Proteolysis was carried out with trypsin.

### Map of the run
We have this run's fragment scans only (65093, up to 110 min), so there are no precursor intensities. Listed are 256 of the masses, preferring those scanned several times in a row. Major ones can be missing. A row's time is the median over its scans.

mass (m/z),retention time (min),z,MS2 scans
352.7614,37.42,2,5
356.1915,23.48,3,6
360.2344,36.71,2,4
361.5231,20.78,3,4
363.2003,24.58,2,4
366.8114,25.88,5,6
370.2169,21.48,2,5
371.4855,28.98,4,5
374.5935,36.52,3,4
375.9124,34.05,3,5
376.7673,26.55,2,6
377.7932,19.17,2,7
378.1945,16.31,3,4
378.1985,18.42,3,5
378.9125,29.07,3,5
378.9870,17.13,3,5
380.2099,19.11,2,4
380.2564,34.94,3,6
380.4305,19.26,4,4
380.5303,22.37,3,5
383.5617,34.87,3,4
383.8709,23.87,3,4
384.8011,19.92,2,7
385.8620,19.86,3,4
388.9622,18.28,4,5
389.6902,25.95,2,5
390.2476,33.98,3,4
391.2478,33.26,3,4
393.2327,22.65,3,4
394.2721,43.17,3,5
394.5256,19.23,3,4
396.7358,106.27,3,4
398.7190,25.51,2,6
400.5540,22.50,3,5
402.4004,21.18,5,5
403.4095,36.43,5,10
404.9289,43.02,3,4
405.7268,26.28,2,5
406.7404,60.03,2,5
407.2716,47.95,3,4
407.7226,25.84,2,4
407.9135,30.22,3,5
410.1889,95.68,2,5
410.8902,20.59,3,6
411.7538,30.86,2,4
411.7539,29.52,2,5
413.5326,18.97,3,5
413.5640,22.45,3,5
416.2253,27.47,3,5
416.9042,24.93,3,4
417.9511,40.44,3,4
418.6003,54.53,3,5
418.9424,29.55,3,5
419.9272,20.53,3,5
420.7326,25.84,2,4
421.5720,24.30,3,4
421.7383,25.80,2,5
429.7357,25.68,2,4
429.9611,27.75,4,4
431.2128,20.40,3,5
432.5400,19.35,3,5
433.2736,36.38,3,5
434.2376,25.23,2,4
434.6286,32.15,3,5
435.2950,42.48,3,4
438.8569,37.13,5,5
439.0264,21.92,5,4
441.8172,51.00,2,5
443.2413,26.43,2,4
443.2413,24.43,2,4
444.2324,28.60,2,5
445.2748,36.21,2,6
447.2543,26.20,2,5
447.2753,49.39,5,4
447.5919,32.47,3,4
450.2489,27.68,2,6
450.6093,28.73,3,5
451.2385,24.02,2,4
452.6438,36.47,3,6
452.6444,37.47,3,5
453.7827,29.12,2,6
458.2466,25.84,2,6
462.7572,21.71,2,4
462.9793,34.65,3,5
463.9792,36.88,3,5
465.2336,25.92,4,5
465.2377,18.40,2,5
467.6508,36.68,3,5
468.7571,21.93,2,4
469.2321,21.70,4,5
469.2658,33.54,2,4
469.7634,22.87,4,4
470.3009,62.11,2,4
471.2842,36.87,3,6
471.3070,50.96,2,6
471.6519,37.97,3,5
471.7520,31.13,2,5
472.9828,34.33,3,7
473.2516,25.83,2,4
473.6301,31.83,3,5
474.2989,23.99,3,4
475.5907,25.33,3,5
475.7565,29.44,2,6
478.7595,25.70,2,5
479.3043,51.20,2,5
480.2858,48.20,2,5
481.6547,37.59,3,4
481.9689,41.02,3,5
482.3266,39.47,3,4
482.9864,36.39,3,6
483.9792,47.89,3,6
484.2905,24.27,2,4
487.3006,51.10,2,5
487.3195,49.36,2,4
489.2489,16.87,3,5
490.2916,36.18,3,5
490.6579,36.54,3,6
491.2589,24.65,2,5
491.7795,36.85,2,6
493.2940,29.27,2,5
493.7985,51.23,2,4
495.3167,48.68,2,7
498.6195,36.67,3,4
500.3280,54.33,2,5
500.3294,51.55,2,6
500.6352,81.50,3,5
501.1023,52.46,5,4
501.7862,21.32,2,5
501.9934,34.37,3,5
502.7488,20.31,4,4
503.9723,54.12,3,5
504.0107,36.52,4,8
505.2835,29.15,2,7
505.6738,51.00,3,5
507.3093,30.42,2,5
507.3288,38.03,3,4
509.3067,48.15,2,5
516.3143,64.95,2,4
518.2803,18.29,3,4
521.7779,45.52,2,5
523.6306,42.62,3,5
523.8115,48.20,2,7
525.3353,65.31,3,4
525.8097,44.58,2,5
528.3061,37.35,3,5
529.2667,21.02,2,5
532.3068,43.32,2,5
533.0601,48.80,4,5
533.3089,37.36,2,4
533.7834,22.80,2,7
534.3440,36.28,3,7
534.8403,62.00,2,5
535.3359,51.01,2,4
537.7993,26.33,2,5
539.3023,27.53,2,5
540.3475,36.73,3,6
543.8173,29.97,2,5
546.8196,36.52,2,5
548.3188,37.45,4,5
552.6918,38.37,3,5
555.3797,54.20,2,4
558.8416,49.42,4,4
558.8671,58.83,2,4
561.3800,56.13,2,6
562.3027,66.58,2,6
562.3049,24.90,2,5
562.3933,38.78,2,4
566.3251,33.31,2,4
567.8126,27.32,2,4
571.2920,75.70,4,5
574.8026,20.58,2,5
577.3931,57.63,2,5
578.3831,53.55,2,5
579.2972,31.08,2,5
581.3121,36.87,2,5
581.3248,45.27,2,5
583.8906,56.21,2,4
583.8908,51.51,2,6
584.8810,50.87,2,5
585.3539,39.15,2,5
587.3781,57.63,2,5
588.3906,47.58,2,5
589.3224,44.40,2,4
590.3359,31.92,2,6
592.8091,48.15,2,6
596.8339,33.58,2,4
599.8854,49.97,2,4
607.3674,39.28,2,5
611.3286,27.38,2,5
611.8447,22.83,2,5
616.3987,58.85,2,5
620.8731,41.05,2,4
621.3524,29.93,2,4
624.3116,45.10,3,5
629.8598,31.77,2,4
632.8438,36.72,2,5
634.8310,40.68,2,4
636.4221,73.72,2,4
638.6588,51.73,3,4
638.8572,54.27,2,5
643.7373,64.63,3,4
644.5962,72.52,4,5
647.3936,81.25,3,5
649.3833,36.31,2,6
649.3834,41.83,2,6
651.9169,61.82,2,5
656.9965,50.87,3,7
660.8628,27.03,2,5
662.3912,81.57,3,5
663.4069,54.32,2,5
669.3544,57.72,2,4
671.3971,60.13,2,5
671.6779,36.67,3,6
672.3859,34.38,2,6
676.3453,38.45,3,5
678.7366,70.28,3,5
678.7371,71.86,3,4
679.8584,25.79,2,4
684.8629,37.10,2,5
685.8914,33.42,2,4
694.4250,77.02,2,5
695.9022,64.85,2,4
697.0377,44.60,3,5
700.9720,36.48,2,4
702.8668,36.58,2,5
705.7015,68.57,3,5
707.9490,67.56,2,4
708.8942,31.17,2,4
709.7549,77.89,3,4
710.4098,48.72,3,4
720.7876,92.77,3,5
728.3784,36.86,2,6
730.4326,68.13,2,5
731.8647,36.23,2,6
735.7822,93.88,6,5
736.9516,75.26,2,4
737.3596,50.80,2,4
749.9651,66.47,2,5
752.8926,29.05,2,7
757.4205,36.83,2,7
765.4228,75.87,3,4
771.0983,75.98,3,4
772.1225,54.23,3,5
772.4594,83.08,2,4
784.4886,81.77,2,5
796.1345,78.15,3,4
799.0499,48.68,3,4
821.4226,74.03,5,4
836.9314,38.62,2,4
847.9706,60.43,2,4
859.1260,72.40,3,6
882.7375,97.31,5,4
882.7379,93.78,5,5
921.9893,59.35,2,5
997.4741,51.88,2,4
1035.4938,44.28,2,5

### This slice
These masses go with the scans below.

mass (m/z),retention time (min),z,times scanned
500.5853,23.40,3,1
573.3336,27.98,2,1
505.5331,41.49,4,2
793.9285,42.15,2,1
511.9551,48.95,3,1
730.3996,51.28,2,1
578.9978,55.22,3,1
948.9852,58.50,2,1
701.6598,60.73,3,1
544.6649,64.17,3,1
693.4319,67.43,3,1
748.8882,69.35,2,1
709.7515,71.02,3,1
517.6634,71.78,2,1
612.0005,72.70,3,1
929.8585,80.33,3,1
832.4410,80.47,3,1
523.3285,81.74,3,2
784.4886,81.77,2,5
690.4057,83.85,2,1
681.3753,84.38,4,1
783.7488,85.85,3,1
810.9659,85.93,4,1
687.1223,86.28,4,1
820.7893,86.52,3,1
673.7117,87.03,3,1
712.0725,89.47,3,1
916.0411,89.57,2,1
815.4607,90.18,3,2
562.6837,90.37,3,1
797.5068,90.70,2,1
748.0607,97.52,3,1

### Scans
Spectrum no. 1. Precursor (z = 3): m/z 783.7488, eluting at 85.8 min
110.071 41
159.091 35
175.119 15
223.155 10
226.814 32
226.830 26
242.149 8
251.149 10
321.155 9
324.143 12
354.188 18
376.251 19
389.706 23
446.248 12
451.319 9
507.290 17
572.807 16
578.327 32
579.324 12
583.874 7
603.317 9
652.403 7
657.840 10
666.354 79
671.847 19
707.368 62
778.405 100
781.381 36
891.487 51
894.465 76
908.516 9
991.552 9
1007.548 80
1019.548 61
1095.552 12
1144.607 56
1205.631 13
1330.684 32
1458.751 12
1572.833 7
Identified fragments: [(175.119, "y1 +R"), (579.324, "y5"), (666.354, "y6 +S"), (781.381, "y7 +D"), (894.465, "y8 +L"), (1007.548, "y9 +L"), (1144.607, "y10 +H"), (572.807, "y10^2"), (1330.684, "y11 +W"), (1458.751, "y12 +Q"), (376.251, "b1 +(+304.21)-A"), (507.290, "b2 +M"), (578.327, "b3 +A"), (707.368, "b4 +E"), (778.405, "b5 +A"), (891.487, "b6 +L"), (1019.548, "b7 +Q"), (1205.631, "b8 +W"), (671.847, "b9^2 +H"), (321.155, "y2-NH3"), (991.552, "a7"), (223.155, "internal HL-CO"), (242.149, "internal LQ"), (251.149, "internal HL"), (324.143, "internal WH"), (110.071, "immonium H"), (159.091, "immonium W")]
Sequence: (+304.21)-AMAEALQWHLLDSGAIYR, near certain, 99%

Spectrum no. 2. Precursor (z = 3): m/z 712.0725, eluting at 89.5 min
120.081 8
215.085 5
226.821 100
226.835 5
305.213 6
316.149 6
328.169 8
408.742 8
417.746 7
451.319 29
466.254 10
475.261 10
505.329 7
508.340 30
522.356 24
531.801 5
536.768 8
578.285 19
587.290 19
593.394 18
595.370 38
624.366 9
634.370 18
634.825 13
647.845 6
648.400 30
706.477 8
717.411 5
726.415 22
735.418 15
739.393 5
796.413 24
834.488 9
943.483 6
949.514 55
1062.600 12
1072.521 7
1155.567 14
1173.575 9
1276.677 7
Identified fragments: [(451.319, "y1 +K(+304.21)"), (522.356, "y2 +A"), (593.394, "y3 +A"), (706.477, "y4 +L"), (624.366, "b3 +(+304.21)-TFA"), (739.393, "b4 +N(+0.98)"), (796.413, "b5 +G"), (943.483, "b6 +F"), (1072.521, "b7 +E"), (1173.575, "b8 +T"), (505.329, "y2-NH3"), (1155.567, "b8-H2O"), (120.081, "immonium F"), (305.213, "cleaved tag")]
Sequence: (+304.21)-TFAN(+0.98)GFETLAALAAK(+304.21), near certain, 99%

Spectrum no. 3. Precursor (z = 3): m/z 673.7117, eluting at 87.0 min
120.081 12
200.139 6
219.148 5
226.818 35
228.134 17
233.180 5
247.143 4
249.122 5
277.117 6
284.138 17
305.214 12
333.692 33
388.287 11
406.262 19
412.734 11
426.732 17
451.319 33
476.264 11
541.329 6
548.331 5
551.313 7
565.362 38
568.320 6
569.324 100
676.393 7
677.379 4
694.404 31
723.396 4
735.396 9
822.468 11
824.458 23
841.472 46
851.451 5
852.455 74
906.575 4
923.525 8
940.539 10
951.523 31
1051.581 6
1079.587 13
Identified fragments: [(451.319, "y1 +K(+304.21)"), (565.362, "y2 +N"), (694.404, "y3 +E"), (841.472, "y4 +F"), (940.539, "y5 +V"), (677.379, "y8^2 +WVQ"), (406.262, "b1 +(+304.21)-T"), (569.324, "b2 +Y"), (852.455, "b4 +PW"), (951.523, "b5 +V"), (1079.587, "b6 +Q"), (548.331, "y2-NH3"), (676.393, "y3-H2O"), (1051.581, "y6-NH3"), (551.313, "b2-H2O"), (541.329, "a2"), (824.458, "a4"), (923.525, "a5"), (200.139, "internal VQ-CO"), (219.148, "internal VF-CO"), (228.134, "internal VQ"), (247.143, "internal VF"), (249.122, "internal FE-CO"), (277.117, "internal FE"), (284.138, "internal PW"), (120.081, "immonium F"), (305.214, "cleaved tag")]
Sequence: (+304.21)-TYPWVQVFENK(+304.21), near certain, 99%

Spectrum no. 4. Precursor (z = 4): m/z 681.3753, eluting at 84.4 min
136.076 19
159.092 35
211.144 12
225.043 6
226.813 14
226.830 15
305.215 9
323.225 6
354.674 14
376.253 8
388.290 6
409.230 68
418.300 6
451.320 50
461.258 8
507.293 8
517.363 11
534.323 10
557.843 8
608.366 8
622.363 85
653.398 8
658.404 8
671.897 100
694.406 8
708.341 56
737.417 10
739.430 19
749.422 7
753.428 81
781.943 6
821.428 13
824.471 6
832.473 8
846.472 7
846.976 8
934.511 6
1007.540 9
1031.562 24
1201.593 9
Identified fragments: [(409.230, "y3 +PHR"), (708.341, "y6 +PSD"), (354.674, "y6^2"), (821.428, "y7 +L"), (934.511, "y8 +L"), (1031.562, "y9 +P"), (557.843, "b4^2"), (622.363, "b5^2 +E"), (671.897, "b6^2 +V"), (753.428, "b7^2 +Y"), (846.472, "b8^2 +W"), (211.144, "internal PL"), (136.076, "immonium Y"), (159.092, "immonium W"), (305.215, "cleaved tag"), (846.976, "b8^2 13C")]
Sequence: (+304.21)-K(+304.21)ETFEVYWPLLPSDPHR, near certain, 99%

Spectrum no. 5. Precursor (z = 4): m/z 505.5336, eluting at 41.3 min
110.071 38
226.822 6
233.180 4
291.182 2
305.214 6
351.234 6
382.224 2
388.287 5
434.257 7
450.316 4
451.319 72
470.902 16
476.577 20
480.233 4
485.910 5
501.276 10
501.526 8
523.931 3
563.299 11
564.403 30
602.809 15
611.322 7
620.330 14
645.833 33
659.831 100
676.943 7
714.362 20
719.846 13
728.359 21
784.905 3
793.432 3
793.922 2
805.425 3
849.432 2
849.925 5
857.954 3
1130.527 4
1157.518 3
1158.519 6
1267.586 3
Identified fragments: [(451.319, "y1 +K(+304.21)"), (564.403, "y2 +L"), (351.234, "y3^2 +H"), (793.432, "y10^2"), (434.257, "b1 +(+304.21)-E"), (563.299, "b2 +E"), (805.425, "b4 +LE"), (602.809, "b7^2 +REN"), (659.831, "b8^2 +N"), (728.359, "b9^2 +H"), (485.910, "b9^3"), (784.905, "b10^2 +L"), (719.846, "b9-NH3^2"), (501.276, "prec-NH3^4"), (110.071, "immonium H"), (305.214, "cleaved tag"), (501.526, "prec-NH3^4 13C")]
Sequence: (+304.21)-EELERENNHLK(+304.21), near certain, 99%

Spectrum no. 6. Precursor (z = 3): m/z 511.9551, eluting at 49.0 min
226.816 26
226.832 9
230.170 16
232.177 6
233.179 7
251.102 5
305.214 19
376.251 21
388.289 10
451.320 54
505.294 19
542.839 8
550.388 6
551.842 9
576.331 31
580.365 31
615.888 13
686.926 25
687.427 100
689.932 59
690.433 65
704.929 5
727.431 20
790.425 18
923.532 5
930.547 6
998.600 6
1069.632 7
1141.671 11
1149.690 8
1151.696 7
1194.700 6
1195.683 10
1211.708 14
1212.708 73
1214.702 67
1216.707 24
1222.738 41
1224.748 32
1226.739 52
Identified fragments: -
Sequence: unidentified

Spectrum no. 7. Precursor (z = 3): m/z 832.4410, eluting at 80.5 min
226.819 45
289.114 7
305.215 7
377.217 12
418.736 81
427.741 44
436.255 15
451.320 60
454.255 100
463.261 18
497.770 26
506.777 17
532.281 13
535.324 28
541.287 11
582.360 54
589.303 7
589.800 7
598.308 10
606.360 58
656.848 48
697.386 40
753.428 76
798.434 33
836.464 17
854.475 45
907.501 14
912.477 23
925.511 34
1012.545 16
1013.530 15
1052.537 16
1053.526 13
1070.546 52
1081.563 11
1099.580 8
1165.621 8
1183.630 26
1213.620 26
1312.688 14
Identified fragments: [(451.320, "y1 +K(+304.21)"), (582.360, "y2 +M"), (697.386, "y3 +D"), (798.434, "y4 +T"), (912.477, "y5 +N"), (1013.530, "y6 +T"), (1070.546, "y7 +G"), (1183.630, "y8 +L"), (436.255, "b1 +(+304.21)-M"), (535.324, "b2 +V"), (606.360, "b3 +A"), (753.428, "b4 +F"), (854.475, "b5 +T"), (925.511, "b6 +A"), (1012.545, "b7 +S"), (1099.580, "b8 +S"), (1213.620, "b9 +N"), (1312.688, "b10 +V"), (1052.537, "y7-H2O"), (1053.526, "y7-NH3"), (1165.621, "y8-H2O"), (836.464, "b5-H2O"), (907.501, "b6-H2O"), (1081.563, "b8-H2O"), (289.114, "internal SSN"), (305.215, "cleaved tag")]
Sequence: (+304.21)-MVAFTASSNVLGTNTDMK(+304.21), near certain, 99%

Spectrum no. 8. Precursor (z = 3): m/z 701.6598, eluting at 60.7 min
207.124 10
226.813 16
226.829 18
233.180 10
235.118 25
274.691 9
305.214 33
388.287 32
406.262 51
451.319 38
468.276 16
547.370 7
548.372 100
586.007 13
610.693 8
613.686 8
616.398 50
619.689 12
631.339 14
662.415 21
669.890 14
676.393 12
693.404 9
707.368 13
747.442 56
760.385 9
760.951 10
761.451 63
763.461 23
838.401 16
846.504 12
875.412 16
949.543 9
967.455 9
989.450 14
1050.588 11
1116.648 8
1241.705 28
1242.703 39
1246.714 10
Identified fragments: [(707.368, "y6"), (838.401, "y7 +M"), (967.455, "y8 +E"), (468.276, "b1 +(+304.21)-Y"), (631.339, "b2 +Y"), (760.385, "b3 +E"), (875.412, "b4 +D"), (989.450, "b5 +N"), (305.214, "cleaved tag")]
Sequence: (+304.21)-YYEDNFEMTTQTTR, very likely, 90%

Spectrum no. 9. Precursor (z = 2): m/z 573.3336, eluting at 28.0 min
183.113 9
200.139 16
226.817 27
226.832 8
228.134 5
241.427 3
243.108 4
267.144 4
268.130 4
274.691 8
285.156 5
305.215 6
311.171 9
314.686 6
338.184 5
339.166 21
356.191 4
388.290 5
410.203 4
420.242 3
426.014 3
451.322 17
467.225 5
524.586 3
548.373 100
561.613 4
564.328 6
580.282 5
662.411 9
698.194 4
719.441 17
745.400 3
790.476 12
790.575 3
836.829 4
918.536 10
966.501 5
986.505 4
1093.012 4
Identified fragments: [(451.322, "y1 +K(+304.21)"), (548.373, "y2 +P"), (662.411, "y3 +N"), (719.441, "y4 +G"), (790.476, "y5 +A"), (918.536, "y7 +GA"), (228.134, "b2 +QV"), (285.156, "b3 +G"), (356.191, "b4 +A"), (267.144, "b3-H2O"), (268.130, "b3-NH3"), (338.184, "b4-H2O"), (339.166, "b4-NH3"), (410.203, "b5-NH3"), (467.225, "b6-NH3"), (580.282, "b7-H2O"), (200.139, "a2"), (564.328, "prec-H2O^2"), (243.108, "internal AGN"), (305.215, "cleaved tag")]
Sequence: QVGAAGNPK(+304.21), near certain, 99%

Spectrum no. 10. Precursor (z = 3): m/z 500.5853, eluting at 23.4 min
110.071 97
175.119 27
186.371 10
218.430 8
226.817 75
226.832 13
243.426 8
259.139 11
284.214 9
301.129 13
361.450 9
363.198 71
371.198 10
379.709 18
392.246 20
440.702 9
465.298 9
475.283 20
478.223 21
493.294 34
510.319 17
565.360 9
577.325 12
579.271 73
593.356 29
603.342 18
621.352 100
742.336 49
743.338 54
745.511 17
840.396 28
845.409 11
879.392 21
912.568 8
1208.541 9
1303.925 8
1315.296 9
Identified fragments: [(175.119, "y1 +R"), (363.198, "y3 +ST"), (478.223, "y4 +D"), (579.271, "y5 +T"), (742.336, "y6 +Y"), (879.392, "y7 +H"), (392.246, "b1 +(+304.21)-S"), (493.294, "b2 +T"), (621.352, "b3 +Q"), (379.709, "b4^2 +H"), (259.139, "y2-NH3"), (475.283, "b2-H2O"), (603.342, "b3-H2O"), (371.198, "b4-NH3^2"), (465.298, "a2"), (593.356, "a3"), (301.129, "internal HY"), (110.071, "immonium H")]
Sequence: (+304.21)-STQHYTDSTR, near certain, 99%

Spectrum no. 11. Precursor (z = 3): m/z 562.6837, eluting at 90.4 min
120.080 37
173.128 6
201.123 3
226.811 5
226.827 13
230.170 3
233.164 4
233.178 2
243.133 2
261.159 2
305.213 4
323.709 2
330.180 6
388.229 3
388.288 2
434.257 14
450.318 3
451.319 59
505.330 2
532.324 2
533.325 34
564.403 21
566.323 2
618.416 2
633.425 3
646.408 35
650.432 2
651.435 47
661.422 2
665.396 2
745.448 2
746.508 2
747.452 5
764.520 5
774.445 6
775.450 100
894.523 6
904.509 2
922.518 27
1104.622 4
Identified fragments: [(451.319, "y1 +K(+304.21)"), (564.403, "y2 +L"), (651.435, "y3 +S"), (764.520, "y4 +L"), (434.257, "b1 +(+304.21)-E"), (533.325, "b2 +V"), (646.408, "b3 +L"), (775.450, "b4 +E"), (922.518, "b5 +F"), (633.425, "y3-H2O"), (746.508, "y4-H2O"), (904.509, "b5-H2O"), (1104.622, "b7-H2O"), (505.330, "a2"), (618.416, "a3"), (747.452, "a4"), (894.523, "a5"), (173.128, "internal LS-CO"), (201.123, "internal LS"), (233.164, "internal FL-CO"), (243.133, "internal LE"), (261.159, "internal FL"), (120.080, "immonium F"), (305.213, "cleaved tag")]
Sequence: (+304.21)-EVLEFLSLK(+304.21), very likely, 90%; alternatively (+304.21)-EVIEFLSLK(+304.21), long shot, 5%
These differ only by I and L, which have the same mass.

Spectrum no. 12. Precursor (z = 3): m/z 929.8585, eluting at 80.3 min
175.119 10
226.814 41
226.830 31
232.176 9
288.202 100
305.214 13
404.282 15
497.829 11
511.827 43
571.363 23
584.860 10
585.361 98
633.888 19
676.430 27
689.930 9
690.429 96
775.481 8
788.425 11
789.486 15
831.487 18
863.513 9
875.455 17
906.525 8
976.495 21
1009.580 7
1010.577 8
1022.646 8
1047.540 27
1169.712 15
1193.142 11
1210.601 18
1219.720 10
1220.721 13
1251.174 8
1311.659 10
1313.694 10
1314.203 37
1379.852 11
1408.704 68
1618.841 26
Identified fragments: [(175.119, "y1 +R"), (288.202, "y2 +L"), (788.425, "y8"), (875.455, "y9 +S"), (976.495, "y10 +T"), (1047.540, "y11 +A"), (1210.601, "y12 +Y"), (1311.659, "y13 +T"), (1408.704, "y14 +P"), (1618.841, "y16 +PL"), (404.282, "b1 +(+304.21)-V"), (1022.646, "b4 +GK(+304.21)E"), (511.827, "b4^2"), (1169.712, "b5 +F"), (585.361, "b5^2"), (633.888, "b6^2 +P"), (1379.852, "b7 +L"), (690.429, "b7^2"), (789.486, "b9^2 +PT"), (906.525, "b11^2 +YA"), (305.214, "cleaved tag")]
Sequence: (+304.21)-VGK(+304.21)EFPLPTYATSGSAGLDLR, near certain, 99%

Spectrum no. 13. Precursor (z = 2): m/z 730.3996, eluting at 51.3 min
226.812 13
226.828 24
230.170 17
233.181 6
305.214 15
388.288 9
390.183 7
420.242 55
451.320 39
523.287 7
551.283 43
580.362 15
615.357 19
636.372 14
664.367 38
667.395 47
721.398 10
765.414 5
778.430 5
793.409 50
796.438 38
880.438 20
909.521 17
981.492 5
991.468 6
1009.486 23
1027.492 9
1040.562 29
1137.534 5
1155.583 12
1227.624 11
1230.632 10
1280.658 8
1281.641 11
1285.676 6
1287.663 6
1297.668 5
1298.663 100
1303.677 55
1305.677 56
Identified fragments: [(451.320, "y1 +K(+304.21)"), (580.362, "y2 +E"), (667.395, "y3 +S"), (796.438, "y4 +E"), (909.521, "y5 +I"), (1040.562, "y6 +M"), (420.242, "b1 +(+304.21)-D"), (551.283, "b2 +M"), (664.367, "b3 +I"), (793.409, "b4 +E"), (880.438, "b5 +S"), (1009.486, "b6 +E"), (778.430, "y4-H2O"), (991.468, "b6-H2O"), (523.287, "a2"), (636.372, "a3"), (765.414, "a4"), (981.492, "a6"), (721.398, "prec-H2O^2"), (305.214, "cleaved tag")]
Sequence: (+304.21)-DMIESEK(+304.21), near certain, 99%

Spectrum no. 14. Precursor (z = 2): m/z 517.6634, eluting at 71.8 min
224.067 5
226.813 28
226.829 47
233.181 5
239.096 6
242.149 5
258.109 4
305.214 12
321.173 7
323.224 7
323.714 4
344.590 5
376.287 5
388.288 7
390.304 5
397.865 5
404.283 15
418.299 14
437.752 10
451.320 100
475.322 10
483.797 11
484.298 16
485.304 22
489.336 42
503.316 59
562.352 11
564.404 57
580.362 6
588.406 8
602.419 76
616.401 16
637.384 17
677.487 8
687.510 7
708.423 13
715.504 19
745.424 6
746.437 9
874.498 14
Identified fragments: -
Sequence: unassigned

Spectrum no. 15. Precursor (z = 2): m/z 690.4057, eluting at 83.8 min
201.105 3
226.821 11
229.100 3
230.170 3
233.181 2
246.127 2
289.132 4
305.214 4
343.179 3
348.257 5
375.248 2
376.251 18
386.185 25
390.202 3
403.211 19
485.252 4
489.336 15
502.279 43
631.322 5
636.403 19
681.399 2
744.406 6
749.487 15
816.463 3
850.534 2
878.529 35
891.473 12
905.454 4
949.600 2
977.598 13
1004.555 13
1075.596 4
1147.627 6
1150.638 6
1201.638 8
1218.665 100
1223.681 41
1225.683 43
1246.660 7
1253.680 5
Identified fragments: [(403.211, "y3 +PMR"), (502.279, "y4 +V"), (631.322, "y5 +E"), (744.406, "y6 +L"), (891.473, "y7 +F"), (1004.555, "y8 +I"), (376.251, "b1 +(+304.21)-A"), (489.336, "b2 +I"), (636.403, "b3 +F"), (749.487, "b4 +L"), (878.529, "b5 +E"), (977.598, "b6 +V"), (289.132, "y2-NH3"), (386.185, "y3-NH3"), (485.252, "y4-NH3"), (348.257, "a1"), (850.534, "a5"), (949.600, "a6"), (681.399, "prec-H2O^2"), (201.105, "internal PM-CO"), (229.100, "internal PM"), (390.202, "internal FLE"), (305.214, "cleaved tag")]
Sequence: (+304.21)-AIFLEVPMR, near certain, 99%

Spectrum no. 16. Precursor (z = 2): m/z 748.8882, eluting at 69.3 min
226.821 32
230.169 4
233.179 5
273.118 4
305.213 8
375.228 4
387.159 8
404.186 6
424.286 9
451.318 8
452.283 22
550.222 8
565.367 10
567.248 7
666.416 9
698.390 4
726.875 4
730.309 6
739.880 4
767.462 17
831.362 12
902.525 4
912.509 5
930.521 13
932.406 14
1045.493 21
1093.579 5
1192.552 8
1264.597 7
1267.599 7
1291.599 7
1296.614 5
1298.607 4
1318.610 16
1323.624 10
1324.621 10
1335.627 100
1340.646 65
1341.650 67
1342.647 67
Identified fragments: [(404.186, "y4"), (567.248, "y5 +Y"), (730.309, "y6 +Y"), (831.362, "y7 +T"), (932.406, "y8 +T"), (1045.493, "y9 +L"), (452.283, "b1 +(+304.21)-F"), (565.367, "b2 +L"), (666.416, "b3 +T"), (767.462, "b4 +T"), (930.521, "b5 +Y"), (1093.579, "b6 +Y"), (273.118, "y2-NH3"), (387.159, "y4-NH3"), (550.222, "y5-NH3"), (912.509, "b5-H2O"), (424.286, "a1"), (902.525, "a5"), (739.880, "prec-H2O^2"), (305.213, "cleaved tag")]
Sequence: (+304.21)-FLTTYYGGDR, near certain, 99%

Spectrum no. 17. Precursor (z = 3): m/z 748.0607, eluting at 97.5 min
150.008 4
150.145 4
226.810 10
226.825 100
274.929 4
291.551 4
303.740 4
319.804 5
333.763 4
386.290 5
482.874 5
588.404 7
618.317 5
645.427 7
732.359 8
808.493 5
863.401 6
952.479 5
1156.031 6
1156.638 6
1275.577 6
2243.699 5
Identified fragments: [(618.317, "y6"), (732.359, "y7 +N"), (863.401, "y8 +M"), (588.404, "b3 +(+304.21)-LAV"), (645.427, "b4 +G"), (808.493, "b5 +Y")]
Sequence: (+304.21)-LAVGYTLDELMNDITGGR, very likely, 90%

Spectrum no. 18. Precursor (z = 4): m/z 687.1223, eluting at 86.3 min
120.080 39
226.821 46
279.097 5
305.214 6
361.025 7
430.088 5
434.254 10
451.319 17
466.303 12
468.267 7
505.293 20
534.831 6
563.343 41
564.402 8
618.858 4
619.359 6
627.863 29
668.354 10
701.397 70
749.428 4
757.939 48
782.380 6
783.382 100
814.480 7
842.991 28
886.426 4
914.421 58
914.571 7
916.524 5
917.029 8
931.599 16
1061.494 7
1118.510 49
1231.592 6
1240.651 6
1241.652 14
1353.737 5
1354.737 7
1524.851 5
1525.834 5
Identified fragments: [(451.319, "y1 +K(+304.21)"), (931.599, "y5"), (466.303, "y5^2"), (534.831, "y6^2 +H"), (563.343, "y7^2 +G"), (627.863, "y8^2 +E"), (701.397, "y9^2 +F"), (757.939, "y10^2 +I"), (814.480, "y11^2 +I"), (842.991, "y12^2 +G"), (916.524, "y13^2 +F"), (434.254, "b1 +(+304.21)-E"), (505.293, "b2 +A"), (668.354, "b3 +Y"), (783.382, "b4 +D"), (914.421, "b5 +M"), (1061.494, "b6 +F"), (1118.510, "b7 +G"), (1231.592, "b8 +I"), (914.571, "y5-NH3"), (618.858, "y8-H2O^2"), (749.428, "y10-NH3^2"), (886.426, "a5"), (279.097, "internal YD"), (120.080, "immonium F"), (305.214, "cleaved tag"), (619.359, "y8-H2O^2 13C"), (917.029, "y13^2 13C")]
Sequence: (+304.21)-EAYDMFGIIFEGHPNLRK(+304.21), near certain, 99%

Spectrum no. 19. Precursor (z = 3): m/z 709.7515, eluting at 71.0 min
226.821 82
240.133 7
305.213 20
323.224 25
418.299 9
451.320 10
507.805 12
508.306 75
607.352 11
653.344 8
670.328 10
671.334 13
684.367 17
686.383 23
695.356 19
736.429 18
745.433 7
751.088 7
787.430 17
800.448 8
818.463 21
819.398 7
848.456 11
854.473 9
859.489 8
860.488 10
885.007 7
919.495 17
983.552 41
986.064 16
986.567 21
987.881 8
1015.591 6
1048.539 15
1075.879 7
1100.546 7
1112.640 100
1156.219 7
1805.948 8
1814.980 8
Identified fragments: [(1015.591, "b3 +(+304.21)-K(+304.21)YD"), (508.306, "b3^2"), (1112.640, "b4 +P"), (607.352, "b5^2 +T"), (885.007, "b11^2"), (305.213, "cleaved tag")]
Sequence: (+304.21)-K(+304.21)YDPTLSNALGLAR, very likely, 90%

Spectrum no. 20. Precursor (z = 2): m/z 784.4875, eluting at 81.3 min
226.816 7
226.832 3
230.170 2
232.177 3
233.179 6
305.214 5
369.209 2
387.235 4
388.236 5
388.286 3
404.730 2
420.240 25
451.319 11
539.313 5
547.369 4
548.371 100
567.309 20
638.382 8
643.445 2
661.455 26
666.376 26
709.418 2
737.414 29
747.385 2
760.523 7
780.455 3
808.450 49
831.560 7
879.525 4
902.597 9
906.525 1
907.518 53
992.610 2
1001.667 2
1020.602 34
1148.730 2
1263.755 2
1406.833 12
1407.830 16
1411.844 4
Identified fragments: [(451.319, "y1 +K(+304.21)"), (548.371, "y2 +P"), (661.455, "y3 +L"), (760.523, "y4 +V"), (831.560, "y5 +A"), (902.597, "y6 +A"), (1001.667, "y7 +V"), (1148.730, "y8 +F"), (420.240, "b1 +(+304.21)-D"), (567.309, "b2 +F"), (666.376, "b3 +V"), (737.414, "b4 +A"), (808.450, "b5 +A"), (907.518, "b6 +V"), (1020.602, "b7 +L"), (643.445, "y3-H2O"), (539.313, "a2"), (638.382, "a3"), (709.418, "a4"), (780.455, "a5"), (879.525, "a6"), (992.610, "a7"), (305.214, "cleaved tag")]
Sequence: (+304.21)-DFVAAVLPK(+304.21), near certain, 99%

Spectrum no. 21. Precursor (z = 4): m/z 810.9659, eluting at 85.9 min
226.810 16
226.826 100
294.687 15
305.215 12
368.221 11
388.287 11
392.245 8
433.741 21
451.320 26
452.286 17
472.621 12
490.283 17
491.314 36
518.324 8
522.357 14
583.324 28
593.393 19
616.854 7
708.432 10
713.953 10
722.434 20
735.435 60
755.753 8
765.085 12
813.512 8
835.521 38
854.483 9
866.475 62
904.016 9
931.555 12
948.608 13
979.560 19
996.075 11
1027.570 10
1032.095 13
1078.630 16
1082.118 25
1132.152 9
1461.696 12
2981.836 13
Identified fragments: [(451.320, "y1 +K(+304.21)"), (522.357, "y2 +A"), (593.393, "y3 +A"), (722.434, "y4 +E"), (835.521, "y5 +L"), (948.608, "y6 +I"), (931.555, "y11^2"), (996.075, "y12^2 +E"), (1082.118, "y14^2 +TA"), (392.245, "b1 +(+304.21)-S"), (491.314, "b2 +V"), (735.435, "b4 +PF"), (866.475, "b5 +M"), (979.560, "b6 +L"), (1078.630, "b7 +V"), (765.085, "b15^3"), (305.215, "cleaved tag")]
Sequence: (+304.21)-SVPFMLVTAESEQK(+304.21)HILEAAK(+304.21), near certain, 99%

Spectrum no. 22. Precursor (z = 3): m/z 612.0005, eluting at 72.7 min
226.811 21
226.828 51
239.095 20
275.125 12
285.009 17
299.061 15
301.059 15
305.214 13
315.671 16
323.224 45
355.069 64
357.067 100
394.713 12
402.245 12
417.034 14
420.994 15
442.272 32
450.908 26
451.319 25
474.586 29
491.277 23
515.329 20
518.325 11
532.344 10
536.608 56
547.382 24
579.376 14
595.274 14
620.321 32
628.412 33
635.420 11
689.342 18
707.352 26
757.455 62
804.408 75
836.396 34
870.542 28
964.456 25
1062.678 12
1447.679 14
Identified fragments: [(402.245, "y3 +NIR"), (515.329, "y4 +L"), (628.412, "y5 +L"), (757.455, "y6 +E"), (870.542, "y7 +I"), (491.277, "b2 +(+304.21)-GE"), (620.321, "b3 +E"), (707.352, "b4 +S"), (836.396, "b5 +E"), (964.456, "b6 +Q"), (689.342, "b4-H2O"), (305.214, "cleaved tag")]
Sequence: (+304.21)-GEESEQIELLNIR, near certain, 99%

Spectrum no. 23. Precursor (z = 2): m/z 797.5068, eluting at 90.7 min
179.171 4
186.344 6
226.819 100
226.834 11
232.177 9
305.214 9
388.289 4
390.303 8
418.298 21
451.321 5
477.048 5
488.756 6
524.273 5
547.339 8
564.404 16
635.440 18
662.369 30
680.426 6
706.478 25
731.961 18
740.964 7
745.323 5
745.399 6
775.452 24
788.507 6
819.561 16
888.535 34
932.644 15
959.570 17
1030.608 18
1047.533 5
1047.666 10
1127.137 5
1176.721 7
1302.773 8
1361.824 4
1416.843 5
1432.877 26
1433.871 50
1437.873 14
Identified fragments: [(564.404, "y2 +K(+304.21)L"), (635.440, "y3 +A"), (706.478, "y4 +A"), (819.561, "y5 +L"), (932.644, "y6 +L"), (1047.666, "y7 +D"), (1176.721, "y8 +E"), (418.298, "b1 +(+304.21)-L"), (547.339, "b2 +E"), (662.369, "b3 +D"), (775.452, "b4 +L"), (888.535, "b5 +L"), (959.570, "b6 +A"), (1030.608, "b7 +A"), (731.961, "b8^2 +K(+304.21)"), (390.303, "a1"), (788.507, "prec-H2O^2"), (305.214, "cleaved tag")]
Sequence: (+304.21)-LEDLLAAK(+304.21)L, near certain, 99%

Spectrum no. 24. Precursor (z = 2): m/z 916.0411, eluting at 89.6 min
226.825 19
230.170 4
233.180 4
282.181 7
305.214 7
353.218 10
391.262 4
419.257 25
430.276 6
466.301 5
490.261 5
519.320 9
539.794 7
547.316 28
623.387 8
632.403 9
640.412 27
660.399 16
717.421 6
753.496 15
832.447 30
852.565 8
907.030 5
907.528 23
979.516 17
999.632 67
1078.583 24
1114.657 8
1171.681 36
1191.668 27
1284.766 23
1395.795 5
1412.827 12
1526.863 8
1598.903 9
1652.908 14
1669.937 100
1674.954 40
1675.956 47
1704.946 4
Identified fragments: [(430.276, "y4"), (640.412, "y6 +PI"), (753.496, "y7 +L"), (852.565, "y8 +V"), (999.632, "y9 +F"), (1114.657, "y10 +D"), (1171.681, "y11 +G"), (1284.766, "y12 +L"), (1412.827, "y13 +Q"), (419.257, "b1 +(+304.21)-N"), (547.316, "b2 +Q"), (660.399, "b3 +L"), (717.421, "b4 +G"), (832.447, "b5 +D"), (979.516, "b6 +F"), (1078.583, "b7 +V"), (1191.668, "b8 +L"), (623.387, "y6-NH3"), (1395.795, "y13-NH3"), (1526.863, "b12-NH3"), (391.262, "a1"), (519.320, "a2"), (632.403, "a3"), (907.030, "prec-H2O^2"), (907.528, "prec-NH3^2"), (282.181, "internal PIA"), (353.218, "internal PIAA"), (466.301, "internal PIAAI"), (305.214, "cleaved tag")]
Sequence: (+304.21)-NQLGDFVLPIAAIR, near certain, 99%

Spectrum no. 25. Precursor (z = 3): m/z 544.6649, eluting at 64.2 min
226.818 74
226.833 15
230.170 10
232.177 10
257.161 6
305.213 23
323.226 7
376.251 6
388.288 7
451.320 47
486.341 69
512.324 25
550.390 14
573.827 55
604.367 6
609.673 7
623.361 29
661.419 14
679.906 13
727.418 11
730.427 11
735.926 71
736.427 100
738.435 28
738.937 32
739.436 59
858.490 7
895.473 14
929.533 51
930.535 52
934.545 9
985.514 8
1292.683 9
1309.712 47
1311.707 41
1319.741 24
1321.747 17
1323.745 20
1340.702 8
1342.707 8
Identified fragments: [(486.341, "y4"), (895.473, "y7 +MYD"), (573.827, "b4^2"), (623.361, "b5^2 +V"), (679.906, "b6^2 +L"), (257.161, "y2-NH3"), (305.213, "cleaved tag")]
Sequence: (+304.21)-K(+304.21)MYDVLVR, near certain, 98%

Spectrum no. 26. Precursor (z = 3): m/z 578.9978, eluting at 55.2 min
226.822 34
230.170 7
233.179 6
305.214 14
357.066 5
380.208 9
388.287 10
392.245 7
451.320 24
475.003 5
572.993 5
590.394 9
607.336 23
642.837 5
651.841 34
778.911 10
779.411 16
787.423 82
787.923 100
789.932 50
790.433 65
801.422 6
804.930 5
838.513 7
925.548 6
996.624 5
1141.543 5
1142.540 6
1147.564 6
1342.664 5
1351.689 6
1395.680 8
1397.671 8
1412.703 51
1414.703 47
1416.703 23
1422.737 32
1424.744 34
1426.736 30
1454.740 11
Identified fragments: [(451.320, "y1 +K(+304.21)"), (392.245, "b1 +(+304.21)-S"), (607.336, "b3 +TN"), (642.837, "b8^2"), (590.394, "y2-NH3"), (838.513, "y4-NH3"), (925.548, "y5-NH3"), (572.993, "prec-H2O^3"), (305.214, "cleaved tag")]
Sequence: (+304.21)-STNWSTFRK(+304.21), very likely, 90%

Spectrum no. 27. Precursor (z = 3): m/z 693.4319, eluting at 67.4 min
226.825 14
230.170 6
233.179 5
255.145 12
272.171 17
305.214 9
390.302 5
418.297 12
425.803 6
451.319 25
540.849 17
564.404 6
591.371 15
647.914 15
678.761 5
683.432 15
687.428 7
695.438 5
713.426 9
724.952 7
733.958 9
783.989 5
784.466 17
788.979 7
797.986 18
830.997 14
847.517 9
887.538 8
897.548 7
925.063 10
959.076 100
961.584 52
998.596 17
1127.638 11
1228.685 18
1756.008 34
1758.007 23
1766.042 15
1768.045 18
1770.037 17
Identified fragments: [(272.171, "y2 +PR"), (713.426, "y6"), (784.466, "y7 +A"), (897.548, "y8 +I"), (998.596, "y9 +T"), (1127.638, "y10 +E"), (1228.685, "y11 +T"), (830.997, "y12^2 +K(+304.21)"), (418.297, "b1 +(+304.21)-L"), (425.803, "b2^2 +K(+304.21)"), (540.849, "b4^2 +TE"), (591.371, "b5^2 +T"), (647.914, "b6^2 +I"), (683.432, "b7^2 +A"), (733.958, "b8^2 +T"), (797.986, "b9^2 +Q"), (847.517, "b10^2 +V"), (255.145, "y2-NH3"), (724.952, "b8-H2O^2"), (788.979, "b9-H2O^2"), (390.302, "a1"), (687.428, "prec-H2O^3"), (305.214, "cleaved tag")]
Sequence: (+304.21)-LK(+304.21)TETIATQVIPR, near certain, 99%

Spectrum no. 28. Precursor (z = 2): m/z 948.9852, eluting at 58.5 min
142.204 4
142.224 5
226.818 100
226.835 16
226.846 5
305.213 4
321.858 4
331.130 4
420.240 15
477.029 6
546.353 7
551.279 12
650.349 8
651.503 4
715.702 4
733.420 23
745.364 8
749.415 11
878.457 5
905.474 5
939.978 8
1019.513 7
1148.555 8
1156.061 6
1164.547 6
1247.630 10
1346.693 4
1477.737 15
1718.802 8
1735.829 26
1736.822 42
Identified fragments: [(733.420, "y7"), (905.474, "y9 +GD"), (1019.513, "y10 +N"), (1148.555, "y11 +E"), (1247.630, "y12 +V"), (1346.693, "y13 +V"), (1477.737, "y14 +M"), (420.240, "b1 +(+304.21)-D"), (551.279, "b2 +M"), (650.349, "b3 +V"), (749.415, "b4 +V"), (878.457, "b5 +E"), (1164.547, "b8 +NGD"), (939.978, "prec-H2O^2"), (305.213, "cleaved tag")]
Sequence: (+304.21)-DMVVENGDTTLVSGR, near certain, 99%

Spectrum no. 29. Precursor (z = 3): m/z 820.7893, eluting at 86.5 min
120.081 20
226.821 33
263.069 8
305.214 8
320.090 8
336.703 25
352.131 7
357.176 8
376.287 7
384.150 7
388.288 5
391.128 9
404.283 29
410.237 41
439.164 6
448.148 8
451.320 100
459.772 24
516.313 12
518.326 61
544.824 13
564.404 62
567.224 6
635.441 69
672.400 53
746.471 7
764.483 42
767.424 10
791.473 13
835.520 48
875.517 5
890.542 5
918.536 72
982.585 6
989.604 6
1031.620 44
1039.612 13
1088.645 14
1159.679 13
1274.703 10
Identified fragments: [(451.320, "y1 +K(+304.21)"), (564.404, "y2 +I"), (635.441, "y3 +A"), (764.483, "y4 +E"), (835.520, "y5 +A"), (982.585, "y6 +F"), (1039.612, "y7 +G"), (404.283, "b1 +(+304.21)-V"), (518.326, "b2 +N"), (672.400, "b4 +PG"), (918.536, "b6 +FV"), (1031.620, "b7 +L"), (1088.645, "b8 +G"), (1159.679, "b9 +A"), (1274.703, "b10 +D"), (746.471, "y4-H2O"), (376.287, "a1"), (890.542, "a6"), (263.069, "internal DM(+15.99)"), (320.090, "internal DM(+15.99)G"), (352.131, "internal M(+15.99)GF"), (357.176, "internal LGAD"), (391.128, "internal GADM(+15.99)"), (120.081, "immonium F"), (305.214, "cleaved tag")]
Sequence: (+304.21)-VNPGFVLGADM(+15.99)GFAEAIK(+304.21), near certain, 99%

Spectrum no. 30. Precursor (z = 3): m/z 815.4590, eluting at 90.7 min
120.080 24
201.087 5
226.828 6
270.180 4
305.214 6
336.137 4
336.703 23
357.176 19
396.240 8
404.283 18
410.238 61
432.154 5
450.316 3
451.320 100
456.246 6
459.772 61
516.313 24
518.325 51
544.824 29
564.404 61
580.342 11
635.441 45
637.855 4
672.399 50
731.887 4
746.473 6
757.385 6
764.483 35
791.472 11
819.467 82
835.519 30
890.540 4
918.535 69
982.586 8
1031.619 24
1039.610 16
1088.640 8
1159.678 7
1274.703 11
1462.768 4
Against scan 29, the neutral mass is about 15.99 Da lighter. Recurring here: that scan's b10, y1, y2, y3, y4, y5, y6 and y7.
Identified fragments: [(451.320, "y1 +K(+304.21)"), (564.404, "y2 +I"), (635.441, "y3 +A"), (764.483, "y4 +E"), (835.519, "y5 +A"), (982.586, "y6 +F"), (1039.610, "y7 +G"), (404.283, "b1 +(+304.21)-V"), (518.325, "b2 +N"), (672.399, "b4 +PG"), (819.467, "b5 +F"), (918.535, "b6 +V"), (1031.619, "b7 +L"), (1088.640, "b8 +G"), (1159.678, "b9 +A"), (1274.703, "b10 +D"), (1462.768, "b12 +MG"), (746.473, "y4-H2O"), (791.472, "a5"), (890.540, "a6"), (201.087, "internal AE"), (270.180, "internal VLG"), (336.137, "internal MGF"), (357.176, "internal LGAD"), (120.080, "immonium F"), (305.214, "cleaved tag")]
Sequence: (+304.21)-VNPGFVLGADMGFAEAIK(+304.21), very likely, 90%

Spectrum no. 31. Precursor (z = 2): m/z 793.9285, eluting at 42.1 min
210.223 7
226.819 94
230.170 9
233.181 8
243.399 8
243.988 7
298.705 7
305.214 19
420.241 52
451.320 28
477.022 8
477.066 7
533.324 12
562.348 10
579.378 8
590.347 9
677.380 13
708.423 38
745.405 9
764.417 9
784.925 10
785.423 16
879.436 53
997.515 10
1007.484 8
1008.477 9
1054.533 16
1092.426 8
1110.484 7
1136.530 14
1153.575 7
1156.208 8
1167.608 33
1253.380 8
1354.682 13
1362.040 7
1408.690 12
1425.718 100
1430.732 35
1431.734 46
Identified fragments: [(451.320, "y1 +K(+304.21)"), (579.378, "y2 +Q"), (708.423, "y3 +Q(+0.98)"), (997.515, "y6 +SSD"), (1054.533, "y7 +G"), (1167.608, "y8 +L"), (420.241, "b1 +(+304.21)-D"), (533.324, "b2 +L"), (590.347, "b3 +G"), (677.380, "b4 +S"), (764.417, "b5 +S"), (879.436, "b6 +D"), (1008.477, "b7 +Q(+0.98)"), (1136.530, "b8 +Q"), (562.348, "a3"), (784.925, "prec-H2O^2"), (785.423, "prec-NH3^2"), (305.214, "cleaved tag")]
Sequence: (+304.21)-DLGSSDQ(+0.98)QK(+304.21), near certain, 99%

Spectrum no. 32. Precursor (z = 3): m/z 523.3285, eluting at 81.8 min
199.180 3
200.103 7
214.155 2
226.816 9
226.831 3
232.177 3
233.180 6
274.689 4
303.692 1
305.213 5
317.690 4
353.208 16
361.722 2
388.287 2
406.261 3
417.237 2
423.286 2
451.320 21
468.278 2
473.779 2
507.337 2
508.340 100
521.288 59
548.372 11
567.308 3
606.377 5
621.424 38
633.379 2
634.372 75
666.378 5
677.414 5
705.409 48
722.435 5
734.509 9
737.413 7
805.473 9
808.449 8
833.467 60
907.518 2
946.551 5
Same neutral mass as scan 20, in a different charge state and at about the same time. The peaks in common include that scan's b2, b3, b4, b5, b6, y1 and y2.
Identified fragments: [(451.320, "y1 +K(+304.21)"), (548.372, "y2 +P"), (274.689, "y2^2"), (567.308, "b2 +(+304.21)-DF"), (666.378, "b3 +V"), (737.413, "b4 +A"), (808.449, "b5 +A"), (907.518, "b6 +V"), (305.213, "cleaved tag")]
Sequence: (+304.21)-DFVAAVLPK(+304.21), very likely, 90%
Probable co-eluting peptide: (+304.21)-TDIAQLLGK(+304.21) [z=3] - y2 508.340, b2 521.288, y3 621.424, b3 634.372, b4 705.409, y4 734.509, b5 833.467, b6 946.551

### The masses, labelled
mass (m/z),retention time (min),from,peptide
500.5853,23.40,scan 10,(+304.21)-STQHYTDSTR
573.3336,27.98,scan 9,QVGAAGNPK(+304.21)
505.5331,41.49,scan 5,(+304.21)-EELERENNHLK(+304.21)
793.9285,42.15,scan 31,(+304.21)-DLGSSDQ(+0.98)QK(+304.21)
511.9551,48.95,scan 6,no label
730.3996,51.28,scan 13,(+304.21)-DMIESEK(+304.21)
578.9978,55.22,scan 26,(+304.21)-STNWSTFRK(+304.21)
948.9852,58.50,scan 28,(+304.21)-DMVVENGDTTLVSGR
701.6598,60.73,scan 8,(+304.21)-YYEDNFEMTTQTTR
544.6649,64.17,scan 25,(+304.21)-K(+304.21)MYDVLVR
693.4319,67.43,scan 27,(+304.21)-LK(+304.21)TETIATQVIPR
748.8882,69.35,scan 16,(+304.21)-FLTTYYGGDR
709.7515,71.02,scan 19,(+304.21)-K(+304.21)YDPTLSNALGLAR
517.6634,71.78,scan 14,no label
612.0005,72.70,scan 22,(+304.21)-GEESEQIELLNIR
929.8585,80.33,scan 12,(+304.21)-VGK(+304.21)EFPLPTYATSGSAGLDLR
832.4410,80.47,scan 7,(+304.21)-MVAFTASSNVLGTNTDMK(+304.21)
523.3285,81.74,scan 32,(+304.21)-DFVAAVLPK(+304.21)
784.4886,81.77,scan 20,(+304.21)-DFVAAVLPK(+304.21)
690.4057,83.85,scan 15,(+304.21)-AIFLEVPMR
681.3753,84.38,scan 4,(+304.21)-K(+304.21)ETFEVYWPLLPSDPHR
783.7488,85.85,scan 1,(+304.21)-AMAEALQWHLLDSGAIYR
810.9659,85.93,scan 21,(+304.21)-SVPFMLVTAESEQK(+304.21)HILEAAK(+304.21)
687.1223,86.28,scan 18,(+304.21)-EAYDMFGIIFEGHPNLRK(+304.21)
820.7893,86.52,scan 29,(+304.21)-VNPGFVLGADM(+15.99)GFAEAIK(+304.21)
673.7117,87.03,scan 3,(+304.21)-TYPWVQVFENK(+304.21)
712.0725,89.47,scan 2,(+304.21)-TFAN(+0.98)GFETLAALAAK(+304.21)
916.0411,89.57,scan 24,(+304.21)-NQLGDFVLPIAAIR
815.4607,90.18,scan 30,(+304.21)-VNPGFVLGADMGFAEAIK(+304.21)
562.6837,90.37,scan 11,(+304.21)-EVLEFLSLK(+304.21)
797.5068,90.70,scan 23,(+304.21)-LEDLLAAK(+304.21)L
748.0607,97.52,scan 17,(+304.21)-LAVGYTLDELMNDITGGR